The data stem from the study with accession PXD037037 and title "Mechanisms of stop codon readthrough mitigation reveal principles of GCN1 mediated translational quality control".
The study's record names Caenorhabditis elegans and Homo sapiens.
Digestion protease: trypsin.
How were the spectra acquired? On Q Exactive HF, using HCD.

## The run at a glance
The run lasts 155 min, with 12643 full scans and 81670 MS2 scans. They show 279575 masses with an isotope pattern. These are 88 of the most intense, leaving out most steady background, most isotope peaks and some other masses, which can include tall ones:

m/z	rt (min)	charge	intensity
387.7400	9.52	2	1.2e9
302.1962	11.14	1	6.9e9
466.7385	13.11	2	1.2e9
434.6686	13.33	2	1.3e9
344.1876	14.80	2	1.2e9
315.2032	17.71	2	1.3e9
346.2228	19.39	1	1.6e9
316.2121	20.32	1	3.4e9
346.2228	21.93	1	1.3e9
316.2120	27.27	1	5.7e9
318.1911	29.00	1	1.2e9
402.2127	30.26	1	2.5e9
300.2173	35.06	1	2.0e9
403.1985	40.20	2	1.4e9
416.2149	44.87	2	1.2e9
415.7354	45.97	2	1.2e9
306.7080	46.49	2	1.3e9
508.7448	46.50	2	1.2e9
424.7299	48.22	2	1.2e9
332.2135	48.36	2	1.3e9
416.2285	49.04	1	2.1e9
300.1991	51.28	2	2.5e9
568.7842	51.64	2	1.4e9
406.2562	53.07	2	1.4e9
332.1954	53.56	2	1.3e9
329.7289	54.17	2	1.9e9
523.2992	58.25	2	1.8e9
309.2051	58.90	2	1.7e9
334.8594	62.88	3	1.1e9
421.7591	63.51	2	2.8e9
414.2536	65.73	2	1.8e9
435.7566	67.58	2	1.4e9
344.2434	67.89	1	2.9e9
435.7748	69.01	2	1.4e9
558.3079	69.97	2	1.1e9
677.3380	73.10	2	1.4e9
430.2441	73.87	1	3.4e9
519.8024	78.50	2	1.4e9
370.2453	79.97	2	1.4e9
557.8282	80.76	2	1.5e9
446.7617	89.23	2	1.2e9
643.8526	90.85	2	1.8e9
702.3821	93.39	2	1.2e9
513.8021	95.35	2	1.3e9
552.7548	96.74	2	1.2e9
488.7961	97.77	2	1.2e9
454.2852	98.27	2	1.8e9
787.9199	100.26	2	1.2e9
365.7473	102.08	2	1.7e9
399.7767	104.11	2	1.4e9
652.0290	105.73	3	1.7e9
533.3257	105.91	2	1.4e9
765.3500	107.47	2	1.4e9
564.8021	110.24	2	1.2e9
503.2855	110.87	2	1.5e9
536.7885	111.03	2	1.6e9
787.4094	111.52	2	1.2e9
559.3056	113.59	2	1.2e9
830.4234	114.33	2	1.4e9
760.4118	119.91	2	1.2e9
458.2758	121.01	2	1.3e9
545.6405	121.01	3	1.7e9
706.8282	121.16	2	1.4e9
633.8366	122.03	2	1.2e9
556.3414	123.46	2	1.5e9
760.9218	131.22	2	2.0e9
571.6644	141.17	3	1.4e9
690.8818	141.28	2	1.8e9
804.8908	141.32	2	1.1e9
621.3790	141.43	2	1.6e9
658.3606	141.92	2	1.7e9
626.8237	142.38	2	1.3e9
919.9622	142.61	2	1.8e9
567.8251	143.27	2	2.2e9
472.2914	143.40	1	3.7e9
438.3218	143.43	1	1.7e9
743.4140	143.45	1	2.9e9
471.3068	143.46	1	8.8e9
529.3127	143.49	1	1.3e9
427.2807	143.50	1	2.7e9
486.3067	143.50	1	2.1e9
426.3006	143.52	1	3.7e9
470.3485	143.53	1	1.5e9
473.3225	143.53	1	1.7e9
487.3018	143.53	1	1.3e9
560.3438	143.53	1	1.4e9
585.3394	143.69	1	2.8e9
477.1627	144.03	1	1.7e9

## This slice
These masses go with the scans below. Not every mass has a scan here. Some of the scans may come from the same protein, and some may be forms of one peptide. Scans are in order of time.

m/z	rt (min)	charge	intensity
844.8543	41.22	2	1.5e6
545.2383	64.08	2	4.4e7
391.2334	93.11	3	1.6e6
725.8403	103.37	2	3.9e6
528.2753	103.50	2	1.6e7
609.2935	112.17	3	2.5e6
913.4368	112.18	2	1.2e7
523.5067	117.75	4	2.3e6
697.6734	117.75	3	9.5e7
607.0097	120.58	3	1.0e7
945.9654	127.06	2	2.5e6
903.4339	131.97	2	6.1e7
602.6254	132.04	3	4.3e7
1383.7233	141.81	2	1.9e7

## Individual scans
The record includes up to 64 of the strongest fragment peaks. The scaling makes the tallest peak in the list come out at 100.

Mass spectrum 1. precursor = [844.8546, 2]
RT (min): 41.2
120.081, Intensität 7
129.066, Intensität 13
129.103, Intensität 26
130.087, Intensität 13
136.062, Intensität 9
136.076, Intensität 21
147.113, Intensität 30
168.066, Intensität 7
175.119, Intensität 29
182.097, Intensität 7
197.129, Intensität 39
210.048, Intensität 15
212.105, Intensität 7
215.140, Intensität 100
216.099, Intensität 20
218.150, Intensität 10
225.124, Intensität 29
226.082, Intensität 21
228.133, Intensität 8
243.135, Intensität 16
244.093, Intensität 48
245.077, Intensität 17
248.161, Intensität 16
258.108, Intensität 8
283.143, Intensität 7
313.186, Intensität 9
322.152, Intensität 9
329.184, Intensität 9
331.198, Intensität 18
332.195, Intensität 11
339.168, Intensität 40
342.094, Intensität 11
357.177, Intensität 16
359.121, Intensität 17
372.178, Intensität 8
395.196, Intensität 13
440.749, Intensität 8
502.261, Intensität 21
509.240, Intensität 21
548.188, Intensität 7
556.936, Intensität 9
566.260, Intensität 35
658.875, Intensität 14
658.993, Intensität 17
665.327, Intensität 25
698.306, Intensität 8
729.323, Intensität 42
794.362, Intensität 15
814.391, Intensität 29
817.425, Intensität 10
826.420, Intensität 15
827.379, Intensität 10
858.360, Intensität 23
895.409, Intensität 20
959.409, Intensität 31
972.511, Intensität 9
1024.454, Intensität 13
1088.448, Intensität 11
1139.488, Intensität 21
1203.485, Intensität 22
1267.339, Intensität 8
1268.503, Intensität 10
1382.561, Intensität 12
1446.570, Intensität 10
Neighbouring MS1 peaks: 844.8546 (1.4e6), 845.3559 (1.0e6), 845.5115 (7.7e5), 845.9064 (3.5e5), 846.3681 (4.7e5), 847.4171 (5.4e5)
Peaks accounted for:
| m/z | ion |
|---|---|
| 129.10 | y1-H2O |
| 130.09 | y1-NH3 |
| 136.08 | imm Y |
| 147.11 | y1 |
| 215.14 | a2 |
| 216.10 | internal NE-CO |
| 225.12 | b2-H2O |
| 226.08 | internal NE-H2O |
| 228.13 | internal IN |
| 243.14 | b2 |
| 244.09 | internal NE |
| 245.08 | internal ED |
| 248.16 | y2 |
| 329.18 | a3 |
| 331.20 | y3-CH4SO |
| 339.17 | b3-H2O |
| 357.18 | b3 |
| 359.12 | internal NED |
| 395.20 | y3 |
| 502.26 | y5-CH4SO |
| 509.24 | y4 |
| 566.26 | y5 |
| 665.33 | y6-CH4SO |
| 729.32 | y6 |
| 858.36 | y7 |
| 959.41 | y8 |
| 1024.45 | y9-CH4SO |
| 1088.45 | y9 |
| 1139.49 | y10-CH4SO |
| 1203.49 | y10 |
| 1446.57 | y12 |
What it could be: {"EINEDETEYGNM(ox)TK": "firm"}

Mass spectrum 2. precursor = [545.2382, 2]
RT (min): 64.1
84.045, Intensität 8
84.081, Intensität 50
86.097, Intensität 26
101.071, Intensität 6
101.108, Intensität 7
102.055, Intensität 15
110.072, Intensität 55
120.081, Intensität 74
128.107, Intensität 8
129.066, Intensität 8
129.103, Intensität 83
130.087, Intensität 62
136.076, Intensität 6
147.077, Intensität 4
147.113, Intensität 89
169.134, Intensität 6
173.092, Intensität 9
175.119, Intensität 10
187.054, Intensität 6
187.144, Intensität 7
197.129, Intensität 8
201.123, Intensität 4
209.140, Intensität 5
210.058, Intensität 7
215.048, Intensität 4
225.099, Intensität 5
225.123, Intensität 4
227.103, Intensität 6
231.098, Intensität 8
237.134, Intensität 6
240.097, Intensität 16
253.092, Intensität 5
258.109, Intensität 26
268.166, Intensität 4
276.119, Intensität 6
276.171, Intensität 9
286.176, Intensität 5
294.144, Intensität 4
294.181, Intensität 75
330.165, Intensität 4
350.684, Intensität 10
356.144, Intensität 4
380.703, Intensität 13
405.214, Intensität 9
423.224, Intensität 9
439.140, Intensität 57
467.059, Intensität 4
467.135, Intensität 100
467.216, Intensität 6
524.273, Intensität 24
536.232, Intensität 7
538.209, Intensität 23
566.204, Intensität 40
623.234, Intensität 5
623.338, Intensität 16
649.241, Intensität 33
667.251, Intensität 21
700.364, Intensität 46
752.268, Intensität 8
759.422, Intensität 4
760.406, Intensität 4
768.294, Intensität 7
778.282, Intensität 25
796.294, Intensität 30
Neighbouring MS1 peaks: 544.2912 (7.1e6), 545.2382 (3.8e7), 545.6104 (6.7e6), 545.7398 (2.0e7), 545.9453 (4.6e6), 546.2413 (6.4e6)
Peaks accounted for:
| m/z | ion |
|---|---|
| 84.05 | imm E-H2O |
| 84.08 | imm K-NH3 |
| 101.11 | imm K |
| 102.06 | imm E |
| 110.07 | imm H |
| 120.08 | imm F |
| 129.10 | y1-H2O |
| 130.09 | y1-NH3 |
| 147.11 | y1 |
| 187.05 | a2 |
| 201.12 | internal VT |
| 209.14 | internal HV-CO |
| 215.05 | b2 |
| 225.10 | internal DH-CO |
| 231.10 | internal TE |
| 237.13 | internal HV |
| 253.09 | internal DH |
| 276.17 | y2-H2O |
| 294.18 | y2 |
| 330.17 | internal VTE |
| 380.70 | y6++ |
| 405.21 | y3-H2O |
| 423.22 | y3 |
| 439.14 | a4 |
| 467.14 | b4 |
| 524.27 | y4 |
| 536.23 | precursor-H2O++ |
| 538.21 | a5 |
| 566.20 | b5 |
| 623.34 | y5 |
| 649.24 | b6-H2O |
| 667.25 | b6 |
| 760.41 | y6 |
| 768.29 | a7 |
| 778.28 | b7-H2O |
| 796.29 | b7 |
What it could be: {"C(pyrocam)ADHVTEFK": "fair"}

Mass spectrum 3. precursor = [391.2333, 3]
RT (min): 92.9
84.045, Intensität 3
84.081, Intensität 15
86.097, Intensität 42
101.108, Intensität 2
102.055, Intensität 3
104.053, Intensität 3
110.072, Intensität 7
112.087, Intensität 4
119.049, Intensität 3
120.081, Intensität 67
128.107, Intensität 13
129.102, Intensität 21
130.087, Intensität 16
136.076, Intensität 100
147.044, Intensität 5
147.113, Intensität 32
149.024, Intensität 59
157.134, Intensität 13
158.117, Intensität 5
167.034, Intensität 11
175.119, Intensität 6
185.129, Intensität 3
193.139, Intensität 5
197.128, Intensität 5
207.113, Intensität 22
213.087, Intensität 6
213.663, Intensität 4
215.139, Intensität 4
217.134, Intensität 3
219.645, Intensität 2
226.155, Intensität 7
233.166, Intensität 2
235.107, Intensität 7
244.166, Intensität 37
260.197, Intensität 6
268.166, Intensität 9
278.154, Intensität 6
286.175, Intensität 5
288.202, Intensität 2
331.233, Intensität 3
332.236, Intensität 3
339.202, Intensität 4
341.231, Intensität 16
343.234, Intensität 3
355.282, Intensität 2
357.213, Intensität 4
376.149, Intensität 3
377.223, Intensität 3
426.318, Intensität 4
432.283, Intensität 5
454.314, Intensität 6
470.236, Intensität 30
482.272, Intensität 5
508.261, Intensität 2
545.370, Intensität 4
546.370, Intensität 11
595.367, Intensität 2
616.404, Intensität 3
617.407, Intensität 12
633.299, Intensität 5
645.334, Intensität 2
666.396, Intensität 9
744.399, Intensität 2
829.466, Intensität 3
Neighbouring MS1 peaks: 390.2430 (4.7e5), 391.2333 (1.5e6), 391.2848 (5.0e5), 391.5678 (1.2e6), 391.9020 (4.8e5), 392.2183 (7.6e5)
Peaks accounted for:
| m/z | ion |
|---|---|
| 84.08 | imm K-NH3 |
| 86.10 | imm L/I |
| 101.11 | imm K |
| 112.09 | imm R-NH3 |
| 129.10 | y1-H2O |
| 130.09 | y1-NH3 |
| 136.08 | imm Y |
| 147.11 | y1 |
| 157.13 | a2 |
| 185.13 | b2 |
| 226.16 | y2-H2O |
| 244.17 | y2 |
| 341.23 | b3 |
| 343.23 | y3 |
| 376.15 | internal PDY |
| 426.32 | a4 |
| 454.31 | b4 |
| 482.27 | internal RIPD |
| 666.40 | b6 |
What it could be: {"ALRIPDYVPK": "firm"}

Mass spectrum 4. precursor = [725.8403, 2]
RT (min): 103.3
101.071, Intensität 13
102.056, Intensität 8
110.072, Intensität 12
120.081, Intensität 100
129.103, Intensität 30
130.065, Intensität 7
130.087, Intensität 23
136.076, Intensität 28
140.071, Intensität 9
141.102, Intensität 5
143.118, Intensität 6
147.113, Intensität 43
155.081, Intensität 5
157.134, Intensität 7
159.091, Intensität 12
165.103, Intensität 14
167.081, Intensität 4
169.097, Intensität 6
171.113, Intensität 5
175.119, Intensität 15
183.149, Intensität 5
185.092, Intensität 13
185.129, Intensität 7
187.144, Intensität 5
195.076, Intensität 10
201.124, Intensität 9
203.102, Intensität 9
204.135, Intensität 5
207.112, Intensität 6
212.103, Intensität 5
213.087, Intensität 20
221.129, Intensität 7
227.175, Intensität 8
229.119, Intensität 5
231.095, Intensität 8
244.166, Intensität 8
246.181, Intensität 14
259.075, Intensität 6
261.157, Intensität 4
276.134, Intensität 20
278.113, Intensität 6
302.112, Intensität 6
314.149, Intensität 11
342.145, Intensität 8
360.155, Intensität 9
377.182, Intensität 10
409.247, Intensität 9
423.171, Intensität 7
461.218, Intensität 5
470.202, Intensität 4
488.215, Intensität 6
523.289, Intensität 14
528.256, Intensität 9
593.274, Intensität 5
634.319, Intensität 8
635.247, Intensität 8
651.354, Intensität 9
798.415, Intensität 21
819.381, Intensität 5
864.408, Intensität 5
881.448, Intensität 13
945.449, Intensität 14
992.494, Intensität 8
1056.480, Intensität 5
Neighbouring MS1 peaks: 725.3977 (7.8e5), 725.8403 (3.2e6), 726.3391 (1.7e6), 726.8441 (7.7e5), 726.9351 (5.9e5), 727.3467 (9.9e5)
Peaks accounted for:
| m/z | ion |
|---|---|
| 101.07 | imm Q |
| 102.06 | a1 |
| 120.08 | imm F |
| 129.10 | y1-H2O |
| 130.09 | y1-NH3 |
| 136.08 | imm Y |
| 147.11 | y1 |
| 203.10 | a2 |
| 213.09 | b2-H2O |
| 231.10 | b2 |
| 246.18 | y2 |
| 276.13 | internal FQ |
| 278.11 | internal NY |
| 360.16 | b3-H2O |
| 377.18 | internal TFQ |
| 409.25 | y3 |
| 423.17 | internal FQM(ox) |
| 488.22 | b4-H2O |
| 523.29 | y4 |
| 634.32 | y5-NH3 |
| 635.25 | b5-H2O |
| 651.35 | y5 |
| 798.42 | y6 |
| 881.45 | y7-CH4SO |
| 945.45 | y7 |
| 1056.48 | y8-NH3 |
What it could be: {"ETFQM(ox)FQNYVK": "firm"}

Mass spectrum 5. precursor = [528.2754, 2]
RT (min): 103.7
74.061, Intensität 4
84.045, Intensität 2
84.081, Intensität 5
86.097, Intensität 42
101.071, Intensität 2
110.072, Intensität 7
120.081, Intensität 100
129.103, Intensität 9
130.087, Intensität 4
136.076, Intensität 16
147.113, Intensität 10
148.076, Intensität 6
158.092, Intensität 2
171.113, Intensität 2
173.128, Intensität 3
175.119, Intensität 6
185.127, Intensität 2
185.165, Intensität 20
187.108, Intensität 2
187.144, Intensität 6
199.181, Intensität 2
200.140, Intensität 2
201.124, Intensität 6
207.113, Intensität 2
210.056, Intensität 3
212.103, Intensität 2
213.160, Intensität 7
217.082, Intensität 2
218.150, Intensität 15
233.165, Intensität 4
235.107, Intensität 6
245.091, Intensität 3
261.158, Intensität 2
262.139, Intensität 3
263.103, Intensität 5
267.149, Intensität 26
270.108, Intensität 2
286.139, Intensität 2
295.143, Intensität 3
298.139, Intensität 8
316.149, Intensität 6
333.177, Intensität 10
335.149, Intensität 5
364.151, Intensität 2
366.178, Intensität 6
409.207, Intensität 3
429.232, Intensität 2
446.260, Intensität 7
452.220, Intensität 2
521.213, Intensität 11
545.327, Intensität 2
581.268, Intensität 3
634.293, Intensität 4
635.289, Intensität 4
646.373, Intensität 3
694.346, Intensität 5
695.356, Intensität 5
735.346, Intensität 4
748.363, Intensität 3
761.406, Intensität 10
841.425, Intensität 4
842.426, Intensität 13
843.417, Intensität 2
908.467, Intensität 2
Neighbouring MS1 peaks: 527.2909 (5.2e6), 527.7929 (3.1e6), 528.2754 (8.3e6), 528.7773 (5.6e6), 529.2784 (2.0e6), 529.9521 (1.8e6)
Peaks accounted for:
| m/z | ion |
|---|---|
| 74.06 | imm T |
| 84.08 | imm K-NH3 |
| 86.10 | imm L/I |
| 120.08 | imm F |
| 129.10 | y1-H2O |
| 130.09 | y1-NH3 |
| 147.11 | y1 |
| 185.17 | internal VI-CO |
| 200.14 | y2-H2O |
| 201.12 | y2-NH3 |
| 213.16 | internal VI |
| 217.08 | internal DT |
| 218.15 | y2 |
| 235.11 | internal FD-CO |
| 263.10 | internal FD |
| 267.15 | a2 |
| 295.14 | b2 |
| 316.15 | y3-NH3 |
| 333.18 | y3 |
| 364.15 | internal FDT |
| 429.23 | y4-NH3 |
| 446.26 | y4 |
| 545.33 | y5 |
| 646.37 | y6 |
| 761.41 | y7 |
| 908.47 | y8 |
What it could be: {"FFDTVIDAK": "firm"}

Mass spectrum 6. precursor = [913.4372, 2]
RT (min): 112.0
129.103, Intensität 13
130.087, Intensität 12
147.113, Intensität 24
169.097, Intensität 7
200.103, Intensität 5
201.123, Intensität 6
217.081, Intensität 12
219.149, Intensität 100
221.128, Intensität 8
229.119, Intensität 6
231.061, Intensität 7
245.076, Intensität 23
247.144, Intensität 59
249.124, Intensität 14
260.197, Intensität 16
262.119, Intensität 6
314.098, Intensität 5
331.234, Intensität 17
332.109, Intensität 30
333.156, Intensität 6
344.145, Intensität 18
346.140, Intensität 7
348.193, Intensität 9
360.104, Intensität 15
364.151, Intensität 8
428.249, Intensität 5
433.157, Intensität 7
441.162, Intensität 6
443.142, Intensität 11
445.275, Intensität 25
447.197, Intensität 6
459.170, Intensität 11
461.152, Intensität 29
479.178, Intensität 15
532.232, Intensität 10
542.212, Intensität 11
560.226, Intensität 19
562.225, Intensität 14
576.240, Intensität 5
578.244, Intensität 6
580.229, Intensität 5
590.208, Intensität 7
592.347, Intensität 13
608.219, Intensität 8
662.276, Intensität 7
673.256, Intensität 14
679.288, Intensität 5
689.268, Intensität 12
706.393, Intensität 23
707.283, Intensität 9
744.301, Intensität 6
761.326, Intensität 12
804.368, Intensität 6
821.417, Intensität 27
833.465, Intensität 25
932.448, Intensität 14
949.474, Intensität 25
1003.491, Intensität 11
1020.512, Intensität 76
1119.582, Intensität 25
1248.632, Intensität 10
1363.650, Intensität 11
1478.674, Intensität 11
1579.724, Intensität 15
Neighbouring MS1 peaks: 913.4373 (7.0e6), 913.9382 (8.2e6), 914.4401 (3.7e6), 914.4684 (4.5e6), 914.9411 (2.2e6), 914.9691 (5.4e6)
Peaks accounted for:
| m/z | ion |
|---|---|
| 129.10 | y1-H2O |
| 130.09 | y1-NH3 |
| 147.11 | y1 |
| 200.10 | internal AQ |
| 201.12 | internal EV-CO |
| 217.08 | internal TD |
| 219.15 | a2 |
| 221.13 | internal FT-CO |
| 229.12 | internal EV |
| 231.06 | internal DD |
| 245.08 | internal DE |
| 247.14 | b2 |
| 249.12 | internal FT |
| 260.20 | y2 |
| 262.12 | internal NF |
| 314.10 | internal TDD-H2O |
| 331.23 | y3 |
| 332.11 | internal TDD |
| 333.16 | internal FNA |
| 344.15 | internal DEV |
| 346.14 | internal FTD-H2O |
| 348.19 | b3 |
| 360.10 | internal DDE |
| 364.15 | internal FTD |
| 428.25 | y4-NH3 |
| 445.28 | y4 |
| 447.20 | internal NFNA |
| 459.17 | internal DDEV |
| 461.15 | internal TDDE |
| 479.18 | internal FTDD |
| 578.24 | b5 |
| 592.35 | y5 |
| 706.39 | y6 |
| 707.28 | b6 |
| 821.42 | y7 |
| 932.45 | y8-NH3 |
| 949.47 | y8 |
| 1003.49 | y9-NH3 |
| 1020.51 | y9 |
| 1119.58 | y10 |
| 1248.63 | y11 |
| 1363.65 | y12 |
| 1478.67 | y13 |
| 1579.72 | y14 |
What it could be: {"VFTDDEVAQDNFNALK": "firm"}

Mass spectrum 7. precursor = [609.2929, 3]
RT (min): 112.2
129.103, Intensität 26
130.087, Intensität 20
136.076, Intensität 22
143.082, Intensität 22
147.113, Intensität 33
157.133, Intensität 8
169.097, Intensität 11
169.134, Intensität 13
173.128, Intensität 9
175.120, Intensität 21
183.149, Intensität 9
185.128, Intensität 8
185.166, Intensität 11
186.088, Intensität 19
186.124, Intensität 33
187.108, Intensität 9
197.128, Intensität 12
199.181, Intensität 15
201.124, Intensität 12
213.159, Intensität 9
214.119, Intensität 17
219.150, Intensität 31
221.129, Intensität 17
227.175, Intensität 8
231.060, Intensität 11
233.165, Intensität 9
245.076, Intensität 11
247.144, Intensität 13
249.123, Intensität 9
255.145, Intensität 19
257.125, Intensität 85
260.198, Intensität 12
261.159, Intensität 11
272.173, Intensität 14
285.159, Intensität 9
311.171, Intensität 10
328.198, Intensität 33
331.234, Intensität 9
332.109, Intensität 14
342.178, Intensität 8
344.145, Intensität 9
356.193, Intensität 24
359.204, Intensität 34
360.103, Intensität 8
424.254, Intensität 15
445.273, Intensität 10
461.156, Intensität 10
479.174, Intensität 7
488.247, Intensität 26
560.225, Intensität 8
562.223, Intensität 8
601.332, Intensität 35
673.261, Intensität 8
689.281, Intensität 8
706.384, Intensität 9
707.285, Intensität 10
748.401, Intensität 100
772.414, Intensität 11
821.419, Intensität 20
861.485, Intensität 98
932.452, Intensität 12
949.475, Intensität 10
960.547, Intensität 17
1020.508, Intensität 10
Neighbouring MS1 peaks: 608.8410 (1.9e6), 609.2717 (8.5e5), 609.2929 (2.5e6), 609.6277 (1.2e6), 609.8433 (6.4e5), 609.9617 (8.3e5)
Same neutral mass as scan 6, in a different charge state and at about the same time. Shared peaks include scan 6's y1, y2, y3, y4, y6, y7, y8 and y9.
Peaks accounted for:
| m/z | ion |
|---|---|
| 129.10 | y1-H2O |
| 130.09 | y1-NH3 |
| 147.11 | y1 |
| 219.15 | a2 |
| 247.14 | b2 |
| 260.20 | y2 |
| 331.23 | y3 |
| 445.27 | y4 |
| 689.28 | b6-H2O |
| 706.38 | y6 |
| 707.29 | b6 |
| 821.42 | y7 |
| 932.45 | y8-NH3 |
| 949.48 | y8 |
| 1020.51 | y9 |
What it could be: {"VFTDDEVAQDNFNALK": "firm"}
Probable second peptide in the scan: AANVLFLESPR, charge 2, m/z 608.84; its peaks: b2 143.08, y1 175.12, b3 257.13, y2 272.17, b4 356.19, y3 359.20, y4 488.25, y5 601.33, y6 748.40, y7 861.49, y8 960.55

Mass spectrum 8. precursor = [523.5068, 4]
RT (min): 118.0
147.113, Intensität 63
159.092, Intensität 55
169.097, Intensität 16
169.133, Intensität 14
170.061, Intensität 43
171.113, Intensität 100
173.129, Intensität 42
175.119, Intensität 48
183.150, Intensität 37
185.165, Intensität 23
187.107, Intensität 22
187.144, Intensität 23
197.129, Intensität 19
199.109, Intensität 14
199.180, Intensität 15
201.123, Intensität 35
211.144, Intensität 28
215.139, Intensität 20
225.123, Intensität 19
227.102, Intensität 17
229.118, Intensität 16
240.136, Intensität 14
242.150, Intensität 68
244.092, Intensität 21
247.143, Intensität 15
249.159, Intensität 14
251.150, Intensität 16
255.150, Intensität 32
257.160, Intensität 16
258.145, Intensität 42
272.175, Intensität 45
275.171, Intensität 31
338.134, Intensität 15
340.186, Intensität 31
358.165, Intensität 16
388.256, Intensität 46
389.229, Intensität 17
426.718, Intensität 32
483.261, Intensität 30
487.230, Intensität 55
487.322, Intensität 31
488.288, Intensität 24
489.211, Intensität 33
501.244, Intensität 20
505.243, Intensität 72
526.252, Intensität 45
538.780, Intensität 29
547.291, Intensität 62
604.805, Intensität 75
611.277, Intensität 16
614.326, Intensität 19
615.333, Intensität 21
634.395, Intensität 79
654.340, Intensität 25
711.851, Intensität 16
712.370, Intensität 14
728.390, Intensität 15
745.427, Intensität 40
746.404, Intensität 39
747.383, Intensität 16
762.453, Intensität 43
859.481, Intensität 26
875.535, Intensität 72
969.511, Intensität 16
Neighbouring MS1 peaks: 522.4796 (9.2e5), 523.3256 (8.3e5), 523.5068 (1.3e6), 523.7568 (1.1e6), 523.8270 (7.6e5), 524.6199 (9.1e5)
Peaks accounted for:
| m/z | ion |
|---|---|
| 175.12 | y1 |
| 338.13 | b3-H2O |
| 426.72 | y6++ |
| 483.26 | y7++ |
| 538.78 | y8-NH3++ |
| 547.29 | y8++ |
| 604.81 | y9++ |
| 654.34 | y10++ |
| 711.85 | y11++ |
What it could be: {"EEPLEADVDQLTQYRER": "firm"}

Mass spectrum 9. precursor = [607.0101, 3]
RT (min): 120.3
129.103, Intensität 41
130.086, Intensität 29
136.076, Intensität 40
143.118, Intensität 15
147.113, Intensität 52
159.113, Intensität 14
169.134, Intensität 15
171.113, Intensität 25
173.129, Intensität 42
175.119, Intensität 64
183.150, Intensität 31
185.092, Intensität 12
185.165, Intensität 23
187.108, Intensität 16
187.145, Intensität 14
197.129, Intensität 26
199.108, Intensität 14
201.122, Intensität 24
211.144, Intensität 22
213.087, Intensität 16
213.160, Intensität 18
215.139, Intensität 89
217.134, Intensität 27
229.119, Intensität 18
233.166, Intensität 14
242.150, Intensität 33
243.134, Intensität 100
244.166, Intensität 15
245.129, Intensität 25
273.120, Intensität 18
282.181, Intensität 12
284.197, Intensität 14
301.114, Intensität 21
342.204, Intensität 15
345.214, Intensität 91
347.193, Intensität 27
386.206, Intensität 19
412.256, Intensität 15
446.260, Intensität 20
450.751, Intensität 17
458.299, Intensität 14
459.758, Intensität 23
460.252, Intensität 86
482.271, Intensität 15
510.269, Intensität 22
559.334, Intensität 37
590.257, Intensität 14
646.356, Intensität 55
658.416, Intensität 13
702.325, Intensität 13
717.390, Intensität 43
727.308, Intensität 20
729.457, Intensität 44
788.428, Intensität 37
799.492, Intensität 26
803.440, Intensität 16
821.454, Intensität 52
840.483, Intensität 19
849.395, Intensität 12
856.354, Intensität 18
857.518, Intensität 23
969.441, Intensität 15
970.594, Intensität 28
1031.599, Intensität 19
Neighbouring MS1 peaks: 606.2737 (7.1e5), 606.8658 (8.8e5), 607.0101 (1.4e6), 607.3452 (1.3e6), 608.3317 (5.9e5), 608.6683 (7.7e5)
Peaks accounted for:
| m/z | ion |
|---|---|
| 173.13 | a2 |
| 175.12 | y1 |
| 201.12 | b2 |
| 273.12 | y2-NH3 |
| 282.18 | internal PLA |
| 386.21 | y3-NH3 |
| 450.75 | b9-H2O++ |
| 459.76 | b9++ |
| 460.25 | y4 |
| 482.27 | a5 |
| 510.27 | b5 |
| 646.36 | y6 |
| 717.39 | y7 |
| 788.43 | y8 |
| 803.44 | b8-H2O |
| 821.45 | b8 |
| 1031.60 | b10 |
What it could be: {"SITAHPTLPLAASVGIDR": "firm"}
Probable second peptide in the scan: IELQAVLVAEK, charge 2, m/z 606.87; its peaks: y1 147.11, b2 243.13, y3 347.19, y4 446.26, y6 658.42, y7 729.46, y8 857.52, y9 970.59

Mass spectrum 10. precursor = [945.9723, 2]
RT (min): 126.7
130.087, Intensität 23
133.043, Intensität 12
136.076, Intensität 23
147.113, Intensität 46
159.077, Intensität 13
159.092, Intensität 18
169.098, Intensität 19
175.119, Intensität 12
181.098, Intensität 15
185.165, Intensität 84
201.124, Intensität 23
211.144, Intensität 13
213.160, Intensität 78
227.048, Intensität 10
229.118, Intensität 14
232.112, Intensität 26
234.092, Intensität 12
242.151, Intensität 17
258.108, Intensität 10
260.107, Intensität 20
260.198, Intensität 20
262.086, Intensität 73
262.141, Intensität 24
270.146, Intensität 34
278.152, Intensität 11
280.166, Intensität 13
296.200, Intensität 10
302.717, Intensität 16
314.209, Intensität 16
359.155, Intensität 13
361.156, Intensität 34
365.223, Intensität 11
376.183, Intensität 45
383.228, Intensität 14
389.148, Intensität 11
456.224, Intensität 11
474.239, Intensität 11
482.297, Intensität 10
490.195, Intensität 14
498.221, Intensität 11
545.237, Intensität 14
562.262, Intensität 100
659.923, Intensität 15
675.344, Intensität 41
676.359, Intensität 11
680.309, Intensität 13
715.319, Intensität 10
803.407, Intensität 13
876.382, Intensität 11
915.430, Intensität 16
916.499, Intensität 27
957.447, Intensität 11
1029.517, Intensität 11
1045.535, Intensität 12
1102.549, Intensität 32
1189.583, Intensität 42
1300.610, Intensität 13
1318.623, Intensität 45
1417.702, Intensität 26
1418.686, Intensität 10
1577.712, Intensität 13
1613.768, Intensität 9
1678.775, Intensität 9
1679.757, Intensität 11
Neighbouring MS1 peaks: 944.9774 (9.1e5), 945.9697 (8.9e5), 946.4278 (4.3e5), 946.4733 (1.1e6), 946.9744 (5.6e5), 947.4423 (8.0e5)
Peaks accounted for:
| m/z | ion |
|---|---|
| 130.09 | y1-NH3 |
| 133.04 | imm C(cam) |
| 147.11 | y1 |
| 159.09 | imm W |
| 185.17 | a2 |
| 201.12 | internal VT |
| 213.16 | b2 |
| 229.12 | internal VE |
| 232.11 | internal C(cam)V-CO |
| 234.09 | internal TC(cam)-CO |
| 242.15 | internal LQ |
| 260.11 | internal C(cam)V |
| 262.09 | internal TC(cam) |
| 262.14 | y2 |
| 296.20 | b3-H2O |
| 314.21 | b3 |
| 359.16 | y3-NH3 |
| 361.16 | internal VTC(cam) |
| 376.18 | y3 |
| 389.15 | internal C(cam)VE |
| 456.22 | b4-H2O |
| 474.24 | b4 |
| 490.20 | internal TC(cam)VE |
| 545.24 | y4-NH3 |
| 562.26 | y4 |
| 675.34 | y5 |
| 803.41 | y6 |
| 916.50 | y7 |
| 957.45 | b9-H2O |
| 1045.54 | y8 |
| 1102.55 | y9 |
| 1189.58 | y10 |
| 1300.61 | y11-H2O |
| 1318.62 | y11 |
| 1417.70 | y12 |
| 1577.71 | y13 |
| 1678.78 | y14 |
What it could be: {"IVTC(cam)VESGELQIWNDK": "firm"}

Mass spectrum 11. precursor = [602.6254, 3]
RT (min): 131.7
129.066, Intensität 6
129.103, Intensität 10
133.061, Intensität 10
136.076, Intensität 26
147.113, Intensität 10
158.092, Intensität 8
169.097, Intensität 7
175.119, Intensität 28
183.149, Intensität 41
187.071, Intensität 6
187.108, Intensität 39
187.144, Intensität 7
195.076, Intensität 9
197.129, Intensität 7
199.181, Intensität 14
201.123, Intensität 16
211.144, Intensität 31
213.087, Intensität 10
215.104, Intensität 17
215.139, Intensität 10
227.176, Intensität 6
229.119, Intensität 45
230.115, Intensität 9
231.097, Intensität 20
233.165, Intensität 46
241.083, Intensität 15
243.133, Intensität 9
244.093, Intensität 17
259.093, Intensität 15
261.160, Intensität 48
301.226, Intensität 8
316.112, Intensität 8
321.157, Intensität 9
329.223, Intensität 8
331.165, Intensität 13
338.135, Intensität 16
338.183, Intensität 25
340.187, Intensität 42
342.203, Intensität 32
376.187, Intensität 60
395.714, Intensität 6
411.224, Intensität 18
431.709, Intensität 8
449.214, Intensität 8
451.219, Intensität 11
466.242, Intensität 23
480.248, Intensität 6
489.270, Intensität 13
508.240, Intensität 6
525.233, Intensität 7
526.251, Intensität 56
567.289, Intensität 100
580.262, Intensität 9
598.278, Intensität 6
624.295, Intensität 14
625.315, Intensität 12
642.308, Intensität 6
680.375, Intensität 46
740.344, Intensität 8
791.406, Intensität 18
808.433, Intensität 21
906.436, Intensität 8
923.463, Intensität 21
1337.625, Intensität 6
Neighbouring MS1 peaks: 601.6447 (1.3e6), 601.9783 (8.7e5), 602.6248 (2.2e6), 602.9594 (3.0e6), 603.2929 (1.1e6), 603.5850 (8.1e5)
Peaks accounted for:
| m/z | ion |
|---|---|
| 136.08 | imm Y |
| 158.09 | y1-NH3 |
| 175.12 | y1 |
| 231.10 | a2 |
| 241.08 | b2-H2O |
| 259.09 | b2 |
| 316.11 | internal EAD |
| 321.16 | y2-NH3 |
| 338.14 | b3-H2O |
| 338.18 | y2 |
| 340.19 | internal EPL |
| 395.71 | y6-H2O++ |
| 411.22 | internal PLEA |
| 449.21 | y3-NH3 |
| 451.22 | b4-H2O |
| 466.24 | y3 |
| 526.25 | internal PLEAD |
| 567.29 | y4 |
| 580.26 | b5-H2O |
| 598.28 | b5 |
| 680.38 | y5 |
| 791.41 | y6-NH3 |
| 808.43 | y6 |
| 906.44 | y7-NH3 |
| 923.46 | y7 |
| 1337.63 | y11 |
What it could be: {"EEPLEADVDQLTQYR": "firm"}

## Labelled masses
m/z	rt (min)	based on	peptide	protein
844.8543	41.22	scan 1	EINEDETEYGNM(ox)TK	WD repeat-containing protein 74 (O45757)
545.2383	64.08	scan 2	C(pyrocam)ADHVTEFK (uncertain)	Cytochrome b-c1 complex subunit 6 (O45864), if the peptide is right
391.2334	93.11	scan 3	ALRIPDYVPK	ctsa-4.2
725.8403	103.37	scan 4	ETFQM(ox)FQNYVK	ctsa-4.2
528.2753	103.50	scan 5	FFDTVIDAK	ctsa-4.2
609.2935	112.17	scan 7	VFTDDEVAQDNFNALK	ctsa-4.2
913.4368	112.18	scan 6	VFTDDEVAQDNFNALK	ctsa-4.2
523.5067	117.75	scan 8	EEPLEADVDQLTQYRER	Cytochrome b-c1 complex subunit 6 (O45864)
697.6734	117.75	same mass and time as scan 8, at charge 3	EEPLEADVDQLTQYRER	Cytochrome b-c1 complex subunit 6 (O45864)
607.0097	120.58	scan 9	SITAHPTLPLAASVGIDR	WD repeat-containing protein 74 (O45757)
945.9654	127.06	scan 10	IVTC(cam)VESGELQIWNDK	WD repeat-containing protein 74 (O45757)
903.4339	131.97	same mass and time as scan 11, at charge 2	EEPLEADVDQLTQYR	Cytochrome b-c1 complex subunit 6 (O45864)
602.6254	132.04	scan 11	EEPLEADVDQLTQYR	Cytochrome b-c1 complex subunit 6 (O45864)
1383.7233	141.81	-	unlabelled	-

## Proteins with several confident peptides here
- Scans 1, 9 and 10: 3 peptides of WD repeat-containing protein 74 (CELE_T06E6.1, O45757). These scans cover residues 93-108, 260-277 and 321-334 of its 431 residues.
- Scans 3, 4, 5, 6 and 7: 4 peptides of Carboxypeptidase (ctsa-4.2, O76725). These scans cover residues 130-145, 346-355, 377-385 and 463-473 of its 512 residues.
- Scans 8 and 11: 2 peptides of Cytochrome b-c1 complex subunit 6 (CELE_T27E9.2, O45864). These scans cover residues 6-22 of its 75 residues. Scan 2 may belong here too.